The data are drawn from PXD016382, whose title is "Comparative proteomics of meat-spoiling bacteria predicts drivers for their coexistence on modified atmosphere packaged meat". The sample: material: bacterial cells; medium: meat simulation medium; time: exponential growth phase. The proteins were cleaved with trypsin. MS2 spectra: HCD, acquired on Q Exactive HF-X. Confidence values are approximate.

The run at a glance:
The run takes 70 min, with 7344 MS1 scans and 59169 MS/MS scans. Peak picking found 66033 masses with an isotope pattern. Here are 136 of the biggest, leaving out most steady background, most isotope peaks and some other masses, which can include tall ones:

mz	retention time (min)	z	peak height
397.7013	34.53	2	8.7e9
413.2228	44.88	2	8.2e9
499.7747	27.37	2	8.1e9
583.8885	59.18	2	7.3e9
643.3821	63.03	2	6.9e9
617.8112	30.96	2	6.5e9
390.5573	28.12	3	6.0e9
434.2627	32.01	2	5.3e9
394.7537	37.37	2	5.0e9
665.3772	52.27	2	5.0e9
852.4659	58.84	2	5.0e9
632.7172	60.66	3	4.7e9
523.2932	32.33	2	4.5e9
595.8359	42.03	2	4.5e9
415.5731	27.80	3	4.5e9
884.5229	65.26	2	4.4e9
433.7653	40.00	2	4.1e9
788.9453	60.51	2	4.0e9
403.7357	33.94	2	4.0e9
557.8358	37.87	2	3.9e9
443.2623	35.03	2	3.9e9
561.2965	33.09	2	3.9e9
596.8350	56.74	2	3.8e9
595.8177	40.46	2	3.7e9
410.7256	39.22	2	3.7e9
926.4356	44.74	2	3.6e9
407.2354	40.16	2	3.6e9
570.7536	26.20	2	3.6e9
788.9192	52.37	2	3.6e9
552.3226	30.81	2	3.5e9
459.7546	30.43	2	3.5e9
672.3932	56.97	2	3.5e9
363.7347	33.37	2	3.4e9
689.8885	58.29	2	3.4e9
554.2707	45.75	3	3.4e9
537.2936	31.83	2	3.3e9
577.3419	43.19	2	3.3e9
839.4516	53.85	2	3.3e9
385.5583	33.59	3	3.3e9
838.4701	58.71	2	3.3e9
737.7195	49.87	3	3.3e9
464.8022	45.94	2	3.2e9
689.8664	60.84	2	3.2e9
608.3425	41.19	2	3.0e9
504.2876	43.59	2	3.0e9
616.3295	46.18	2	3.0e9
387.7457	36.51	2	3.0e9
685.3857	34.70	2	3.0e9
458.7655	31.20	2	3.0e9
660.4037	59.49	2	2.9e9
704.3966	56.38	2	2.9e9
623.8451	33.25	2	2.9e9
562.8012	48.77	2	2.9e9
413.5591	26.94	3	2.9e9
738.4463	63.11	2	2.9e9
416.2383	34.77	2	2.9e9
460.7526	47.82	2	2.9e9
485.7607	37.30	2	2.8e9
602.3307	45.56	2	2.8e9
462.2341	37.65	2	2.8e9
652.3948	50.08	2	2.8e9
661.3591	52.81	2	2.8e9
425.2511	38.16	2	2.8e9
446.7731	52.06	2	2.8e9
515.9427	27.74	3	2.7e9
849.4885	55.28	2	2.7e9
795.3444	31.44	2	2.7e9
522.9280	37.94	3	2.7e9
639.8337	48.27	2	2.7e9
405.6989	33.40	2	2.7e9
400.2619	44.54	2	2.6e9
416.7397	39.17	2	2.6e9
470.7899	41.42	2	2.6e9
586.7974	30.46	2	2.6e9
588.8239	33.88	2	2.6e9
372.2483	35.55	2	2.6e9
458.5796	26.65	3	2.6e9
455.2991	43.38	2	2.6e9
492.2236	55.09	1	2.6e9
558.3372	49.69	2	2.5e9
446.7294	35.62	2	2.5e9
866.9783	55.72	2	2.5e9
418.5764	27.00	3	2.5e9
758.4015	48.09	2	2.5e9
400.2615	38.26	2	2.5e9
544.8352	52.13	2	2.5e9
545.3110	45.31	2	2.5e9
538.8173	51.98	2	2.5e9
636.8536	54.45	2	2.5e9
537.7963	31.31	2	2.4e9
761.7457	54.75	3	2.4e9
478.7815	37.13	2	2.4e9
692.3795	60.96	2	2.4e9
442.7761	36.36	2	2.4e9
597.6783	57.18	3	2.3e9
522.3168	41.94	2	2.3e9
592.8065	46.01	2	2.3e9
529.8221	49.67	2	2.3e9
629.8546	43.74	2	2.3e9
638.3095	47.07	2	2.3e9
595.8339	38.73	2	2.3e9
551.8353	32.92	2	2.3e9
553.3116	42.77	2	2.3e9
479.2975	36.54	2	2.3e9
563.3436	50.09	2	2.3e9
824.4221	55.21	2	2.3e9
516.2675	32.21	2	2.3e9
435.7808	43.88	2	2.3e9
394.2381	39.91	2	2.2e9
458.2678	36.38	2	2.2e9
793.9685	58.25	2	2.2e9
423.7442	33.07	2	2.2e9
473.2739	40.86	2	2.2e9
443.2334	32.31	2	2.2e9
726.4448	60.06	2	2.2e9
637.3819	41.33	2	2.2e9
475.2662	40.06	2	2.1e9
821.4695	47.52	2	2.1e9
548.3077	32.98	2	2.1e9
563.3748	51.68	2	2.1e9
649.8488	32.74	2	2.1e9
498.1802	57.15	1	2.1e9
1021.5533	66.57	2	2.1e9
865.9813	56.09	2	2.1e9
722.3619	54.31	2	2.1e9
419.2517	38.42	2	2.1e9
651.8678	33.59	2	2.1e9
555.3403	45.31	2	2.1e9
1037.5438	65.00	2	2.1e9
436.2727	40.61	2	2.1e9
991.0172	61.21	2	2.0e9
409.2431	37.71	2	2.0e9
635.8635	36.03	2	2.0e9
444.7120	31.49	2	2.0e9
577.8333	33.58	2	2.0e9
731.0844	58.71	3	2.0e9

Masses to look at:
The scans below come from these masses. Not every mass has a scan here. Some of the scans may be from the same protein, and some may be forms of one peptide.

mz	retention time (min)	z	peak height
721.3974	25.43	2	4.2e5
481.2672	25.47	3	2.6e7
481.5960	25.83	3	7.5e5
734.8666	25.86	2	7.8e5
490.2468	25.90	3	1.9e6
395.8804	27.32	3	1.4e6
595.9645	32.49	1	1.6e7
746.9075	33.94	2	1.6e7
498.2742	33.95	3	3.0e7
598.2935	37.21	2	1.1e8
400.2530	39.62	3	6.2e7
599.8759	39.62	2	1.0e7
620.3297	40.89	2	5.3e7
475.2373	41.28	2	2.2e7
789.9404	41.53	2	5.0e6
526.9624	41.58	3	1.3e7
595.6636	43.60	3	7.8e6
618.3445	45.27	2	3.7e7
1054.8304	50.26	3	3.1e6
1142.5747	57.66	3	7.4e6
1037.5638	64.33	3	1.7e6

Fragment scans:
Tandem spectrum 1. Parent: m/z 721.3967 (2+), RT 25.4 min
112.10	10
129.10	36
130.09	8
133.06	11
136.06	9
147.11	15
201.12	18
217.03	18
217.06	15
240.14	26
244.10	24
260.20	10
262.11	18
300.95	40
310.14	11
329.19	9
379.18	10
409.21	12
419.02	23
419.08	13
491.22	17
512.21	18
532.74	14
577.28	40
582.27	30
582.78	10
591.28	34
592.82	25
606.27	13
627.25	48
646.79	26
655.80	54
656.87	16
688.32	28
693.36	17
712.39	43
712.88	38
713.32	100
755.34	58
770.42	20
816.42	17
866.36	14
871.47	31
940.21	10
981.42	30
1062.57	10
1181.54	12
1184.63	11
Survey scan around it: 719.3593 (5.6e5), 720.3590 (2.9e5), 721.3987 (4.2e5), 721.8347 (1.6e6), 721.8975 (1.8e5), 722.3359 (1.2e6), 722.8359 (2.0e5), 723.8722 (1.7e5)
First choice: EKAELTHSANTLK
Confidence: 99%
Source protein: L-lactate dehydrogenase (ldhL, A0A2X0QLU9)
Peak identities:
* 147.11 = y1 +K
* 260.20 = y2 +L
* 770.42 = y7
* 871.47 = y8 +T
* 1184.63 = y11 +AEL
* 592.82 = y11^2+
* 656.87 = y12^2+ +K
* 329.19 = b3 +EKA
* 129.10 = y1-H2O
* 130.09 = y1-NH3
* 240.14 = b2-H2O
* 582.78 = b11-H2O^2+
* 712.39 = p-H2O^2+
* 712.88 = p-NH3^2+

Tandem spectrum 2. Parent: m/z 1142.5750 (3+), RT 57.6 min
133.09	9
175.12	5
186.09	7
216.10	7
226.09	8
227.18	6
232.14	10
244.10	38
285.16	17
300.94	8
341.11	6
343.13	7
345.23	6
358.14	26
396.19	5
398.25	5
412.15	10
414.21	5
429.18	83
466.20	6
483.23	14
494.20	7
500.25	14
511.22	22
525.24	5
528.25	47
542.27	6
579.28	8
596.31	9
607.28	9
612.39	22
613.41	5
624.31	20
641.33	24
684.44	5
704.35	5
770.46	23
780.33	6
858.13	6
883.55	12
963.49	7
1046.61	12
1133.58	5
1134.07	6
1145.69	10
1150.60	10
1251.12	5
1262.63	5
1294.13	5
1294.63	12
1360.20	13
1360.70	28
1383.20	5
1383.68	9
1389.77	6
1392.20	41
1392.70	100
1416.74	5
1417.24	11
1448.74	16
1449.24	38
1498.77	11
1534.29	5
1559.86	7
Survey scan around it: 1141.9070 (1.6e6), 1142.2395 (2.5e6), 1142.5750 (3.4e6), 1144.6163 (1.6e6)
First choice: NENAVLPVSAYM[Oxidation]DGSHYGIEDVYLGTPAVIGR with an M+2 precursor
Confidence: 90%
Other candidates: NENAVLPVSAYMDGSH[Oxidation]YGIEDVYLGTPAVIGR with an M+2 precursor (confidence 5%)
Source protein: L-lactate dehydrogenase (ldhL, A0A2X0QLU9)
Peak identities, taking the likeliest candidate:
* 175.12 = y1 +R
* 232.14 = y2 +G
* 345.23 = y3 +I
* 612.39 = y6 +PAV
* 770.46 = y8 +GT
* 883.55 = y9 +L
* 1046.61 = y10 +Y
* 1145.69 = y11 +V
* 1389.77 = y13 +ED
* 1559.86 = y15 +GI
* 1294.13 = y24^2+
* 1392.20 = y26^2+ +PV
* 1448.74 = y27^2+ +L
* 244.10 = b2 +NE
* 358.14 = b3 +N
* 429.18 = b4 +A
* 528.25 = b5 +V
* 641.33 = b6 +L
* 1360.20 = y26-CH4SO^2+
* 1383.20 = y26-H2O^2+
* 1383.68 = y26-NH3^2+
* 1416.74 = y27-CH4SO^2+
* 226.09 = b2-H2O
* 341.11 = b3-NH3
* 412.15 = b4-NH3
* 511.22 = b5-NH3
* 624.31 = b6-NH3
* 216.10 = a2
* 500.25 = a5
* 186.09 = int NA
* 285.16 = int NAV
* 398.25 = int NAVL
* 414.21 = int ENAV
* 1294.63 = y24^2+ isotope
* 1360.70 = y26-CH4SO^2+ isotope
* 1392.70 = y26^2+ isotope
* 1417.24 = y27-CH4SO^2+ isotope
* 1449.24 = y27^2+ isotope

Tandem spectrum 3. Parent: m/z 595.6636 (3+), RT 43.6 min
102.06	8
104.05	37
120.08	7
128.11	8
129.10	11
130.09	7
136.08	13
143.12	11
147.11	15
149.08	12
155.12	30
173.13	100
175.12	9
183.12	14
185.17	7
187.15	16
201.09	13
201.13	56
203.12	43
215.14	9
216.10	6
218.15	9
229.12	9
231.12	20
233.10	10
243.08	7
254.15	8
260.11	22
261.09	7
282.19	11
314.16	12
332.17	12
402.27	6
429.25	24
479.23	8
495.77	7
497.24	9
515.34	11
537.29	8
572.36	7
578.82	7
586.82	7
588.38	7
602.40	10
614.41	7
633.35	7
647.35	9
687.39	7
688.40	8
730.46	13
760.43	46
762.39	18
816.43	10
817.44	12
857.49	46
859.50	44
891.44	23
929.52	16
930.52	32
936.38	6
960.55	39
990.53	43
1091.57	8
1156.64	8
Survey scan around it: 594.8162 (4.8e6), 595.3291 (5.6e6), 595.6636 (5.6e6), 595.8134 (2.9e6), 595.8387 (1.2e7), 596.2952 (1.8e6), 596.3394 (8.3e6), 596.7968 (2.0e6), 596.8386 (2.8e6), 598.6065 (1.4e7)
First choice: EGINTIAEVPLNEKEK with an M+1 precursor
Confidence: 90%
Source protein: L-lactate dehydrogenase (ldhL, A0A2X0QLU9)
Peak identities:
* 147.11 = y1 +K
* 647.35 = y5
* 760.43 = y6 +L
* 857.49 = y7 +P
* 429.25 = y7^2+
* 1156.64 = y10 +AEV
* 578.82 = y10^2+
* 129.10 = y1-H2O
* 130.09 = y1-NH3
* 497.24 = b5-H2O
* 102.06 = a1

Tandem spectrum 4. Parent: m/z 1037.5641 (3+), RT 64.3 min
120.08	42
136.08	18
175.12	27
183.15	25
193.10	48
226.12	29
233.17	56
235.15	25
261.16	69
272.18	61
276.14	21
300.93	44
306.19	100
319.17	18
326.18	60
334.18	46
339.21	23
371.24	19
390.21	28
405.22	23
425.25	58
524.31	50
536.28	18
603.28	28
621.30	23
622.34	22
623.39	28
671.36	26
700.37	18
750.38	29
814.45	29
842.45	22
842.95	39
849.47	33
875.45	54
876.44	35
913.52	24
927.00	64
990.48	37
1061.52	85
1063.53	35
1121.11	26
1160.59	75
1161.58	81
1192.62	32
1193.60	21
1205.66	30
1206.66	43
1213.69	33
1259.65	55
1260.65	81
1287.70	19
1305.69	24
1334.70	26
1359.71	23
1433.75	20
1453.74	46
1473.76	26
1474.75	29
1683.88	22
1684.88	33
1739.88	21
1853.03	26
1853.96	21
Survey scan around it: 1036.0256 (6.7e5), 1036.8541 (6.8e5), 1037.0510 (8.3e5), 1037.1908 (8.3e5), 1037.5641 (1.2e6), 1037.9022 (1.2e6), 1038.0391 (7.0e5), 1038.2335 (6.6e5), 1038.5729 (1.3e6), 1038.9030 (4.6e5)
First choice: no reliable match

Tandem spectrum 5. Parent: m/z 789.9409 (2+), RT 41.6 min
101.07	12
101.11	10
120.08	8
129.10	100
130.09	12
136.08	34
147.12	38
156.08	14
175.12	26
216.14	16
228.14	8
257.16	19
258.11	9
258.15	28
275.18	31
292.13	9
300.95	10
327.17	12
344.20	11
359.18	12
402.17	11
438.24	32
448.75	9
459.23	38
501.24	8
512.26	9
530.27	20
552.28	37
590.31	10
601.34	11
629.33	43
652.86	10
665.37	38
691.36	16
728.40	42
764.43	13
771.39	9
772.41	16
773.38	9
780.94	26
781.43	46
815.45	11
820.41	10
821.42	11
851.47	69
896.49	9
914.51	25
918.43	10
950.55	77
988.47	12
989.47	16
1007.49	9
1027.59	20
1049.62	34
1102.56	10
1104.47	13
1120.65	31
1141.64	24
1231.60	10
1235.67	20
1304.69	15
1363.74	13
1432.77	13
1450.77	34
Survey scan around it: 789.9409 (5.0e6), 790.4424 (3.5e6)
First choice: KSQDAVVSVLNYQK
Confidence: 99%
Source protein: Serine protease (CNY62_05420, A0A1D2LMJ5)
Peak identities:
* 147.12 = y1 +K
* 275.18 = y2 +Q
* 438.24 = y3 +Y
* 552.28 = y4 +N
* 665.37 = y5 +L
* 764.43 = y6 +V
* 851.47 = y7 +S
* 950.55 = y8 +V
* 1049.62 = y9 +V
* 1120.65 = y10 +A
* 1235.67 = y11 +D
* 1363.74 = y12 +Q
* 1450.77 = y13 +S
* 216.14 = b2 +KS
* 344.20 = b3 +Q
* 459.23 = b4 +D
* 530.27 = b5 +A
* 629.33 = b6 +V
* 728.40 = b7 +V
* 914.51 = b9 +SV
* 1027.59 = b10 +L
* 1141.64 = b11 +N
* 652.86 = b12^2+ +Y
* 1432.77 = b13 +Q
* 129.10 = y1-H2O
* 130.09 = y1-NH3
* 257.16 = y2-H2O
* 258.15 = y2-NH3
* 327.17 = b3-NH3
* 512.26 = b5-H2O
* 896.49 = b9-H2O
* 448.75 = b9-H2O^2+
* 101.11 = a1
* 601.34 = a6
* 780.94 = p-H2O^2+
* 781.43 = p-NH3^2+
* 228.14 = int LN
* 292.13 = int YQ
* 402.17 = int SQDA
* 101.07 = immonium Q
* 136.08 = immonium Y

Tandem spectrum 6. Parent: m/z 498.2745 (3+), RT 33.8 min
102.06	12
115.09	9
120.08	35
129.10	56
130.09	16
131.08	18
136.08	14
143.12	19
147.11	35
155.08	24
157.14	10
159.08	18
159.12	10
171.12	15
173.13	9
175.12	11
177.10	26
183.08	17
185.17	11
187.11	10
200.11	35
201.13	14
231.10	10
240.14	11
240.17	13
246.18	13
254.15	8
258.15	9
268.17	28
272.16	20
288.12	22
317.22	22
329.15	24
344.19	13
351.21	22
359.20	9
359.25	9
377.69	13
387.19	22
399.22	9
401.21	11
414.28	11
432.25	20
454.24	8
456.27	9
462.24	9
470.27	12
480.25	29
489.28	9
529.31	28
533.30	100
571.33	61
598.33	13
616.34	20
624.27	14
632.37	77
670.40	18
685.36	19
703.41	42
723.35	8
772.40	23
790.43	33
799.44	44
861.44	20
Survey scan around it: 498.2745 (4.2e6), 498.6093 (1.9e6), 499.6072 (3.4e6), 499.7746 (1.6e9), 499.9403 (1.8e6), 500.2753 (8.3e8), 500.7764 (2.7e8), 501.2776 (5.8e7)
First choice: KVSVDSSSAVTDAVK
Confidence: 99%
Source protein: Serine protease (CNY62_05420, A0A1D2LMJ5)
Peak identities:
* 147.11 = y1 +K
* 246.18 = y2 +V
* 317.22 = y3 +A
* 159.12 = y3^2+
* 432.25 = y4 +D
* 533.30 = y5 +T
* 632.37 = y6 +V
* 703.41 = y7 +A
* 414.28 = b4
* 529.31 = b5 +D
* 616.34 = b6 +S
* 861.44 = b9 +SSA
* 129.10 = y1-H2O
* 130.09 = y1-NH3
* 258.15 = y5-H2O^2+
* 598.33 = b6-H2O
* 685.36 = b7-H2O
* 772.40 = b8-H2O
* 387.19 = b8-NH3^2+
* 254.15 = int AVT-H2O
* 272.16 = int AVT
* 288.12 = int TDA
* 401.21 = int VSVD

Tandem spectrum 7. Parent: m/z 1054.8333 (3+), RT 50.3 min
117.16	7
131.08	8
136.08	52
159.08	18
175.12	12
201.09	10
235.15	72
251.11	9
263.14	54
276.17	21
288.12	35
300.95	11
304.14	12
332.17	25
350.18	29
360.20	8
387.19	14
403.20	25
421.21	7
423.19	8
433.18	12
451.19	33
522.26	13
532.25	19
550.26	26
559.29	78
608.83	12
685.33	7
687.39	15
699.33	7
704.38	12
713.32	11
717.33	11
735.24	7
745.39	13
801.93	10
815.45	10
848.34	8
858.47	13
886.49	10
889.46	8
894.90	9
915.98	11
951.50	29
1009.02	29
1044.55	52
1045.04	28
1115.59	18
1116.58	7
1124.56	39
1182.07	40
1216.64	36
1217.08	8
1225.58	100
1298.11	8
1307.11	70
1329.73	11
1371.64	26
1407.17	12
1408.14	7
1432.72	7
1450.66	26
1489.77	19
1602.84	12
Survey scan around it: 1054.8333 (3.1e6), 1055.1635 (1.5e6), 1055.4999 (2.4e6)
First choice: VYSAEYSDC[Carbamidomethyl]ADADIIC[Carbamidomethyl]ITAGTAQKPGETR
Confidence: 99%
Source protein: L-lactate dehydrogenase (ldhL, A0A2X0QLU9)
Peak identities:
* 175.12 = y1 +R
* 276.17 = y2 +T
* 559.29 = y5 +PGE
* 687.39 = y6 +K
* 815.45 = y7 +Q
* 886.49 = y8 +A
* 1044.55 = y10 +GT
* 1115.59 = y11 +A
* 1216.64 = y12 +T
* 608.83 = y12^2+
* 1329.73 = y13 +I
* 1489.77 = y14 +C[Carbamidomethyl]
* 745.39 = y14^2+
* 1602.84 = y15 +I
* 801.93 = y15^2+
* 858.47 = y16^2+ +I
* 915.98 = y17^2+ +D
* 951.50 = y18^2+ +A
* 1009.02 = y19^2+ +D
* 1124.56 = y21^2+ +C[Carbamidomethyl]A
* 1182.07 = y22^2+ +D
* 1225.58 = y23^2+ +S
* 1307.11 = y24^2+ +Y
* 1371.64 = y25^2+ +E
* 1407.17 = y26^2+ +A
* 1450.66 = y27^2+ +S
* 263.14 = b2 +VY
* 350.18 = b3 +S
* 421.21 = b4 +A
* 550.26 = b5 +E
* 713.32 = b6 +Y
* 1217.08 = y23-NH3^2+
* 1298.11 = y24-H2O^2+
* 332.17 = b3-H2O
* 403.20 = b4-H2O
* 532.25 = b5-H2O
* 235.15 = a2
* 522.26 = a5
* 685.33 = a6
* 131.08 = int SA-CO
* 159.08 = int SA
* 201.09 = int AE
* 251.11 = int YS
* 288.12 = int SAE
* 451.19 = int YSAE
* 136.08 = immonium Y

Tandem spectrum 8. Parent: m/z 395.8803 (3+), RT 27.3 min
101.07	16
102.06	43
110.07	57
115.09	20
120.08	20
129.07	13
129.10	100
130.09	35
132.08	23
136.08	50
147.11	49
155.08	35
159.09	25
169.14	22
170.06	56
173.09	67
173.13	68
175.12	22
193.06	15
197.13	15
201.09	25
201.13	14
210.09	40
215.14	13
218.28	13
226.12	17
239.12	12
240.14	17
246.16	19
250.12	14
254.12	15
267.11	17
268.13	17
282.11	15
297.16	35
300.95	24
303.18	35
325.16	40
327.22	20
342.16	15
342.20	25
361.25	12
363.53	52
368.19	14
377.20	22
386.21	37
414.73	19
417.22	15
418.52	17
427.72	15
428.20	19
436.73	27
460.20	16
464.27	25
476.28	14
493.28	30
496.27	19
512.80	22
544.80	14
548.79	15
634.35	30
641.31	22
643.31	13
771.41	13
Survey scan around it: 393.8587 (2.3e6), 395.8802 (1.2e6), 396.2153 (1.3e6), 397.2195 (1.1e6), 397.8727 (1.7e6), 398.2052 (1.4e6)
First choice: AELTHSAN[Deamidated]TLK
Confidence: 99%
Source protein: L-lactate dehydrogenase (ldhL, A0A2X0QLU9)
Peak identities:
* 147.11 = y1 +K
* 361.25 = y3 +TL
* 476.28 = y4 +N[Deamidated]
* 634.35 = y6 +SA
* 771.41 = y7 +H
* 386.21 = y7^2+
* 436.73 = y8^2+ +T
* 493.28 = y9^2+ +L
* 201.09 = b2 +AE
* 129.10 = y1-H2O
* 130.09 = y1-NH3
* 377.20 = y7-H2O^2+
* 427.72 = y8-H2O^2+
* 548.79 = y10-H2O^2+
* 173.09 = a2
* 102.06 = immonium E
* 110.07 = immonium H

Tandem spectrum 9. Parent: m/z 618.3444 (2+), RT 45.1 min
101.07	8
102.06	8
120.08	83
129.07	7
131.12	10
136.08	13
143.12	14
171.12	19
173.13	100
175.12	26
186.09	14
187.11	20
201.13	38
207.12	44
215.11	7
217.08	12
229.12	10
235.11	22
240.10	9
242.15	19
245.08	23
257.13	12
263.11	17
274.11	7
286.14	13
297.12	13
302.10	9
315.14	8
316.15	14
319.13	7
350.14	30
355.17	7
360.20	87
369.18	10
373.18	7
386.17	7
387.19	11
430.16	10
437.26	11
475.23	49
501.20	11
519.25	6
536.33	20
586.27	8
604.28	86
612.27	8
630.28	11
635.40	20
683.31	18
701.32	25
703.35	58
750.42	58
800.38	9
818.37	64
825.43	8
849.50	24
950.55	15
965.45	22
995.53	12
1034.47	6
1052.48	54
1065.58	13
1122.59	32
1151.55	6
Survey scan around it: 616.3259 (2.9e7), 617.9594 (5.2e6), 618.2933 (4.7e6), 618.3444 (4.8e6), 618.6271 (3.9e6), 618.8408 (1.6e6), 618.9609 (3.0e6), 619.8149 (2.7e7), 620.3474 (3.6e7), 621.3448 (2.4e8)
First choice: IGDTVDVVVYR
Confidence: 99%
Source protein: Serine protease (CNY62_05420, A0A1D2LMJ5)
Peak identities:
* 175.12 = y1 +R
* 437.26 = y3 +VY
* 536.33 = y4 +V
* 635.40 = y5 +V
* 750.42 = y6 +D
* 849.50 = y7 +V
* 950.55 = y8 +T
* 1065.58 = y9 +D
* 1122.59 = y10 +G
* 171.12 = b2 +IG
* 286.14 = b3 +D
* 387.19 = b4 +T
* 369.18 = b4-H2O
* 143.12 = a2
* 274.11 = int GDT
* 373.18 = int GDTV
* 136.08 = immonium Y
Probably mixed in: SLDEGQAVSFDVEDGQR (3+), giving b2 201.13, b3 316.15, y3 360.20, y4 475.23, y5 604.28, b6 630.28, b7 701.32, y6 703.35, y7 818.37, y8 965.45, y9 1052.48, y10 1151.55

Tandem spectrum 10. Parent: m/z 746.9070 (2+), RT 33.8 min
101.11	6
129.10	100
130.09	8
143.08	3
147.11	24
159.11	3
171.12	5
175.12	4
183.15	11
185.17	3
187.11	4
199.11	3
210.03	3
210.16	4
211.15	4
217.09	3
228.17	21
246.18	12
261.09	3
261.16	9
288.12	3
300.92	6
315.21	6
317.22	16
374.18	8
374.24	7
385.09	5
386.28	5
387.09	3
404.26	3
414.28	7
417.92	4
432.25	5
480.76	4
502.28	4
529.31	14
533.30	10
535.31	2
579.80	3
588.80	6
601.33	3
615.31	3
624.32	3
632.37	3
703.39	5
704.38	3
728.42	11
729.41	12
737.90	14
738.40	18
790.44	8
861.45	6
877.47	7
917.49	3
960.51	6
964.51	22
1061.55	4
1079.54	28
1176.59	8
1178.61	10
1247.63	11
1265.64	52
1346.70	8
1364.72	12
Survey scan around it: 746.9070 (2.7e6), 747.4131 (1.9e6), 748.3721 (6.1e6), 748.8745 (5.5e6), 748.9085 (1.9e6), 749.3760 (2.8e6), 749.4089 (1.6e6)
The same neutral mass as scan 6, in a different charge state and at about the same time. The peaks in common include that scan's b5, b9, y1, y2, y3, y4, y5 and y6.
First choice: KVSVDSSSAVTDAVK
Confidence: 99%
Source protein: Serine protease (CNY62_05420, A0A1D2LMJ5)
Peak identities:
* 147.11 = y1 +K
* 246.18 = y2 +V
* 317.22 = y3 +A
* 432.25 = y4 +D
* 533.30 = y5 +T
* 632.37 = y6 +V
* 790.44 = y8 +SA
* 877.47 = y9 +S
* 964.51 = y10 +S
* 1079.54 = y11 +D
* 1178.61 = y12 +V
* 1265.64 = y13 +S
* 1364.72 = y14 +V
* 228.17 = b2 +KV
* 315.21 = b3 +S
* 414.28 = b4 +V
* 529.31 = b5 +D
* 861.45 = b9
* 960.51 = b10 +V
* 480.76 = b10^2+
* 1061.55 = b11 +T
* 1176.59 = b12 +D
* 588.80 = b12^2+
* 1247.63 = b13 +A
* 624.32 = b13^2+
* 1346.70 = b14 +V
* 129.10 = y1-H2O
* 130.09 = y1-NH3
* 210.16 = b2-H2O
* 211.15 = b2-NH3
* 579.80 = b12-H2O^2+
* 615.31 = b13-H2O^2+
* 101.11 = a1
* 386.28 = a4
* 737.90 = p-H2O^2+
* 738.40 = p-NH3^2+
* 159.11 = int VS-CO
* 171.12 = int AV
* 187.11 = int VS
* 217.09 = int TD
* 288.12 = int TDA

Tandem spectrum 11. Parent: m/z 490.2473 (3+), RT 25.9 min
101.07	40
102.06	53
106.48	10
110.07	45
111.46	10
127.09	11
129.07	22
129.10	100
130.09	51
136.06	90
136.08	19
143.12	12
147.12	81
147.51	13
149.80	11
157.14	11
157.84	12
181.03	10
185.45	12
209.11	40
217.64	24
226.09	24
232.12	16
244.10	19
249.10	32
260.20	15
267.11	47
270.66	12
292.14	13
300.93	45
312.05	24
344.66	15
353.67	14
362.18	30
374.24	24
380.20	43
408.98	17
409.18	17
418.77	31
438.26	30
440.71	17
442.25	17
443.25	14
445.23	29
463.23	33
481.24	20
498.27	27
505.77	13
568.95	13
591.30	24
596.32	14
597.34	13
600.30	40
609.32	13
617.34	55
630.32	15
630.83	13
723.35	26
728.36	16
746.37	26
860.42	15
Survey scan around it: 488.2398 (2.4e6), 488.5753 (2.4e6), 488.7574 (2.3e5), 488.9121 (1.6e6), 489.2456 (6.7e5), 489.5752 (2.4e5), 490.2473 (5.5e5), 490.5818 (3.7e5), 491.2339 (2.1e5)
First choice: EHLTQNEQDNIK
Confidence: 99%
Source protein: Serine protease (CNY62_05420, A0A1D2LMJ5)
Peak identities:
* 147.12 = y1 +K
* 260.20 = y2 +I
* 374.24 = y3 +N
* 617.34 = y5 +QD
* 746.37 = y6 +E
* 860.42 = y7 +N
* 267.11 = b2 +EH
* 380.20 = b3 +L
* 481.24 = b4 +T
* 609.32 = b5 +Q
* 723.35 = b6 +N
* 362.18 = b6^2+
* 129.10 = y1-H2O
* 130.09 = y1-NH3
* 600.30 = y5-NH3
* 728.36 = y6-H2O
* 249.10 = b2-H2O
* 463.23 = b4-H2O
* 232.12 = b4-H2O^2+
* 591.30 = b5-H2O
* 353.67 = b6-NH3^2+
* 102.06 = a1
* 226.09 = int NE-H2O
* 244.10 = int NE
* 101.07 = immonium Q
* 110.07 = immonium H

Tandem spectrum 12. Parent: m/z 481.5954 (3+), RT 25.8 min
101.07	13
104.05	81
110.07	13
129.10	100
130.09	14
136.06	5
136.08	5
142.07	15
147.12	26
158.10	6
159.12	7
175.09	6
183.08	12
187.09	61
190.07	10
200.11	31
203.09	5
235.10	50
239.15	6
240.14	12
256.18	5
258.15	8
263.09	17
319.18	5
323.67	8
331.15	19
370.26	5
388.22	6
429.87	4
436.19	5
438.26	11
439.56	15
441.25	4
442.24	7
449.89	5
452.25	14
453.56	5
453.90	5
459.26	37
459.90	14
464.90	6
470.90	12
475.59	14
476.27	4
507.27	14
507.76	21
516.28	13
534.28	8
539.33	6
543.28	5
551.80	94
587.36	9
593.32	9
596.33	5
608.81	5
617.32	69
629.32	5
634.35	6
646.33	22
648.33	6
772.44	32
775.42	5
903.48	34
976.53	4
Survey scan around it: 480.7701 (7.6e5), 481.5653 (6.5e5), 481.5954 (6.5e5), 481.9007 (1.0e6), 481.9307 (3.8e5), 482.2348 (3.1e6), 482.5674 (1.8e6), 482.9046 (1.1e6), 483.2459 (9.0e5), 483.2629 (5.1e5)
First choice: unassigned

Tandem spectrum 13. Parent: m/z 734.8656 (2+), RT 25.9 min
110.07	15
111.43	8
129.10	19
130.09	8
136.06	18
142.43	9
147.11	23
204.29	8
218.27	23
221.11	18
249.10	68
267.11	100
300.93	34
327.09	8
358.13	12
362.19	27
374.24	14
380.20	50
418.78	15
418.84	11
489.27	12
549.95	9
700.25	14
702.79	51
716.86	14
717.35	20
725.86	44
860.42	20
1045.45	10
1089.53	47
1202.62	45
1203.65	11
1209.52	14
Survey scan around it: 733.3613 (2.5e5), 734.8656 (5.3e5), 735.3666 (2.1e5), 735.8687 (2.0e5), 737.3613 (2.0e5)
The same neutral mass as scan 11, in a different charge state and at about the same time. Shared peaks include that scan's b2, b3, y1, y3 and y7.
First choice: EHLTQNEQDNIK
Confidence: 98%
Source protein: Serine protease (CNY62_05420, A0A1D2LMJ5)
Peak identities:
* 147.11 = y1 +K
* 374.24 = y3 +NI
* 489.27 = y4 +D
* 860.42 = y7 +NEQ
* 1089.53 = y9 +TQ
* 1202.62 = y10 +L
* 267.11 = b2 +EH
* 380.20 = b3 +L
* 1209.52 = b10
* 129.10 = y1-H2O
* 130.09 = y1-NH3
* 249.10 = b2-H2O
* 362.19 = b3-H2O
* 725.86 = p-H2O^2+
* 110.07 = immonium H

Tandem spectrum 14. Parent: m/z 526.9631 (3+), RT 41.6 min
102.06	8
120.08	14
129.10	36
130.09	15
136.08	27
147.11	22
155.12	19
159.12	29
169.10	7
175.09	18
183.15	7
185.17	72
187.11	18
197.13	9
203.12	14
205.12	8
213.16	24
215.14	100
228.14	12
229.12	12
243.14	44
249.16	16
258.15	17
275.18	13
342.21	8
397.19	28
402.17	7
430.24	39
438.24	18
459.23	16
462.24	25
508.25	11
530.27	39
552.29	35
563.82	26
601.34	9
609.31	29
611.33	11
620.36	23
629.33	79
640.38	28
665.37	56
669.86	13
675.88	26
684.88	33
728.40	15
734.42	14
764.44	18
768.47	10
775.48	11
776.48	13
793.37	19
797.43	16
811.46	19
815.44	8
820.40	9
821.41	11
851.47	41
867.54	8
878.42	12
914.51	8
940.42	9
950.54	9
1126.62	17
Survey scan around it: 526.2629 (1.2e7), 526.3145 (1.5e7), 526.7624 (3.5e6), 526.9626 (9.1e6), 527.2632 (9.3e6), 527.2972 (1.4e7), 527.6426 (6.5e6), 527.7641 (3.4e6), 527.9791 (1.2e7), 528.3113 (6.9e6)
The same neutral mass as scan 5, in a different charge state and at about the same time. Shared peaks include scan 5's y1, y2, y3, y4, y5, y6, y7 and y8.
First choice: KSQDAVVSVLNYQK
Confidence: 99%
Source protein: Serine protease (CNY62_05420, A0A1D2LMJ5)
Peak identities:
* 147.11 = y1 +K
* 275.18 = y2 +Q
* 438.24 = y3 +Y
* 552.29 = y4 +N
* 665.37 = y5 +L
* 764.44 = y6 +V
* 851.47 = y7 +S
* 950.54 = y8 +V
* 459.23 = b4
* 530.27 = b5 +A
* 629.33 = b6 +V
* 728.40 = b7 +V
* 815.44 = b8 +S
* 914.51 = b9 +V
* 129.10 = y1-H2O
* 130.09 = y1-NH3
* 258.15 = y2-NH3
* 611.33 = b6-H2O
* 797.43 = b8-H2O
* 601.34 = a6
* 402.17 = int SQDA
* 136.08 = immonium Y

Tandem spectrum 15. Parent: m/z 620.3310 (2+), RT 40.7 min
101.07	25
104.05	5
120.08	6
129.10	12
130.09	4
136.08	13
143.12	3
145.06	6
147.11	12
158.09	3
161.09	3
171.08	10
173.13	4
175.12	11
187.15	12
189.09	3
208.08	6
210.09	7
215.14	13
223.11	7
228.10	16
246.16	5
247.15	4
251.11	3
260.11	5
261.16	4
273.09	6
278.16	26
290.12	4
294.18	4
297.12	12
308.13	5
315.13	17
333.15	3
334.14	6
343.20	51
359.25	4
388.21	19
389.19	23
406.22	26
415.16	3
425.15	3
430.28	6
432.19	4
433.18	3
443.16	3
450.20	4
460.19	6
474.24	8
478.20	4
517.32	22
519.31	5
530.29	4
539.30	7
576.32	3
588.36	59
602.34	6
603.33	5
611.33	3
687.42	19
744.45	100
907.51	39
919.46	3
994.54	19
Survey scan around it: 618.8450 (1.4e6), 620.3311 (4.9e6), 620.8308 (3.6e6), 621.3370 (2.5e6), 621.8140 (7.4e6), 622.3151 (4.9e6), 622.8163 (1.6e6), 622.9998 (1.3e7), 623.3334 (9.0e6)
First choice: GSTSYGVASALAR
Confidence: 99%
Source protein: L-lactate dehydrogenase (ldhL, A0A2X0QLU9)
Peak identities:
* 175.12 = y1 +R
* 246.16 = y2 +A
* 359.25 = y3 +L
* 430.28 = y4 +A
* 517.32 = y5 +S
* 588.36 = y6 +A
* 687.42 = y7 +V
* 744.45 = y8 +G
* 907.51 = y9 +Y
* 994.54 = y10 +S
* 145.06 = b2 +GS
* 333.15 = b4 +TS
* 158.09 = y1-NH3
* 539.30 = y11-H2O^2+
* 228.10 = b3-H2O
* 315.13 = b4-H2O
* 478.20 = b5-H2O
* 611.33 = p-H2O^2+
* 161.09 = int ST-CO
* 171.08 = int ST-H2O
* 189.09 = int ST
* 223.11 = int SY-CO
* 251.11 = int SY
* 290.12 = int SYG-H2O
* 308.13 = int SYG
* 343.20 = int ASAL
* 136.08 = immonium Y

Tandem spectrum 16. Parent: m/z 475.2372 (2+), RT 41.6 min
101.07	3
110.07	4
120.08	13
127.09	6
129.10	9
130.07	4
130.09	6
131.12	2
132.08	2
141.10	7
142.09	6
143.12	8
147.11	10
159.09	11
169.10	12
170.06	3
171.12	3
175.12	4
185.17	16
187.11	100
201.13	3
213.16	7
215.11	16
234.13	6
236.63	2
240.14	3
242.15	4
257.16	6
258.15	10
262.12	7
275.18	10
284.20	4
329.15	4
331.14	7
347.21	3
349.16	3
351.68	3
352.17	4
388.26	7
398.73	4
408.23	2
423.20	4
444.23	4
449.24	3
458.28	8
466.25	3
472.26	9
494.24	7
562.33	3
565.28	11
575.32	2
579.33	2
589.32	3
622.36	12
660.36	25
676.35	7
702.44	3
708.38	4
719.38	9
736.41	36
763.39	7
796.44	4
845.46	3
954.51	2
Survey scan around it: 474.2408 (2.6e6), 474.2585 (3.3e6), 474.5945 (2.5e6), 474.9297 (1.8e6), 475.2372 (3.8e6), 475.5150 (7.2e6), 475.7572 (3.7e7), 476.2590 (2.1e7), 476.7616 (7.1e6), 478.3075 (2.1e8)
First choice: WSGFPAER
Confidence: 90%
Source protein: L-lactate dehydrogenase (ldhL, A0A2X0QLU9)
Peak identities:
* 175.12 = y1 +R
* 472.26 = y4 +PAE
* 236.63 = y4^2+
* 676.35 = y6 +GF
* 763.39 = y7 +S
* 331.14 = b3 +WSG
* 120.08 = immonium F
* 159.09 = immonium W
Probably mixed in: DVHAAAIPAVSAPHLGSASK (4+), giving y1 147.11, b2 215.11, b3 352.17, b4 423.20, y5 449.24, b5 494.24, y6 562.33, b6 565.28, y8 796.44, y10 954.51

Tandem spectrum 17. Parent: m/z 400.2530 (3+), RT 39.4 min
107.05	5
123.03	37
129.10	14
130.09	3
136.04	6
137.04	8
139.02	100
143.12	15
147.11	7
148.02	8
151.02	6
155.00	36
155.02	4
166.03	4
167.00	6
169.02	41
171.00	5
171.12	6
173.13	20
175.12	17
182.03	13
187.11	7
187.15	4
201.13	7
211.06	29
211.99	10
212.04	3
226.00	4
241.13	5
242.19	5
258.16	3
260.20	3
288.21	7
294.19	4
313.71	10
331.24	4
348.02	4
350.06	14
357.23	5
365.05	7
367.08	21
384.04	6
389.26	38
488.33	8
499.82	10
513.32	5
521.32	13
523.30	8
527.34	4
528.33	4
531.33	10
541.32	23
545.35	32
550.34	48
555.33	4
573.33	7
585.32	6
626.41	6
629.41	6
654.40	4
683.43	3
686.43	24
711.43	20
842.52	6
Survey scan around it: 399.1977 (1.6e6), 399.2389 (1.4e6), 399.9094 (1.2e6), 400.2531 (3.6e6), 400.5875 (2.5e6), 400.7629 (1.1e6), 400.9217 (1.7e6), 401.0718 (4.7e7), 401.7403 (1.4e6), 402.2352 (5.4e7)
First choice: VTRPSLGVTLR
Confidence: 99%
Source protein: Serine protease (CNY62_05420, A0A1D2LMJ5)
Peak identities:
* 175.12 = y1 +R
* 288.21 = y2 +L
* 389.26 = y3 +T
* 488.33 = y4 +V
* 545.35 = y5 +G
* 842.52 = y8 +PSL
* 499.82 = y9^2+ +R
* 550.34 = y10^2+ +T
* 201.13 = b2 +VT
* 357.23 = b3 +R
* 541.32 = b5 +PS
* 654.40 = b6 +L
* 711.43 = b7 +G
* 527.34 = y5-H2O
* 523.30 = b5-H2O
* 173.13 = a2
* 513.32 = a5
* 626.41 = a6
* 683.43 = a7

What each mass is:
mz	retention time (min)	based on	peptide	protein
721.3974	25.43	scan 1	EKAELTHSANTLK	ldhL
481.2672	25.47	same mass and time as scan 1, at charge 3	EKAELTHSANTLK	ldhL
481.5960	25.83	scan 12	unlabelled	-
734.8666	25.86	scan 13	EHLTQNEQDNIK	Serine protease (A0A1D2LMJ5)
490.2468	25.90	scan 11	EHLTQNEQDNIK	Serine protease (A0A1D2LMJ5)
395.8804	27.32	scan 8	AELTHSAN[Deamidated]TLK	ldhL
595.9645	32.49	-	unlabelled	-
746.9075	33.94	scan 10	KVSVDSSSAVTDAVK	Serine protease (A0A1D2LMJ5)
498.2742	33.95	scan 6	KVSVDSSSAVTDAVK	Serine protease (A0A1D2LMJ5)
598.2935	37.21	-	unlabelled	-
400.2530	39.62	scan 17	VTRPSLGVTLR	Serine protease (A0A1D2LMJ5)
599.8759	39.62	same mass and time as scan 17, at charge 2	VTRPSLGVTLR	Serine protease (A0A1D2LMJ5)
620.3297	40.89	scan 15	GSTSYGVASALAR	ldhL
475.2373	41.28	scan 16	WSGFPAER	ldhL
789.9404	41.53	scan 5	KSQDAVVSVLNYQK	Serine protease (A0A1D2LMJ5)
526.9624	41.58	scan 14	KSQDAVVSVLNYQK	Serine protease (A0A1D2LMJ5)
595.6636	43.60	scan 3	EGINTIAEVPLNEKEK with an M+1 precursor	ldhL
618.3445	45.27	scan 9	IGDTVDVVVYR	Serine protease (A0A1D2LMJ5)
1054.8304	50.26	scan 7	VYSAEYSDC[Carbamidomethyl]ADADIIC[Carbamidomethyl]ITAGTAQKPGETR	ldhL
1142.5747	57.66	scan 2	NENAVLPVSAYM[Oxidation]DGSHYGIEDVYLGTPAVIGR with an M+2 precursor (site uncertain)	ldhL
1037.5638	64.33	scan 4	unlabelled	-

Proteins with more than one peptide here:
- Scans 1, 2, 3, 7, 8, 15 and 16: 7 peptides of L-lactate dehydrogenase (ldhL, A0A2X0QLU9). These scans cover residues 63-91, 135-142, 227-239 and 247-305 of its 317 residues.
- Scans 5, 6, 9, 10, 11, 13, 14 and 17: 5 peptides of Serine protease (CNY62_05420, A0A1D2LMJ5). These scans cover residues 9-20, 92-120, 332-342 and 413-423 of its 442 residues.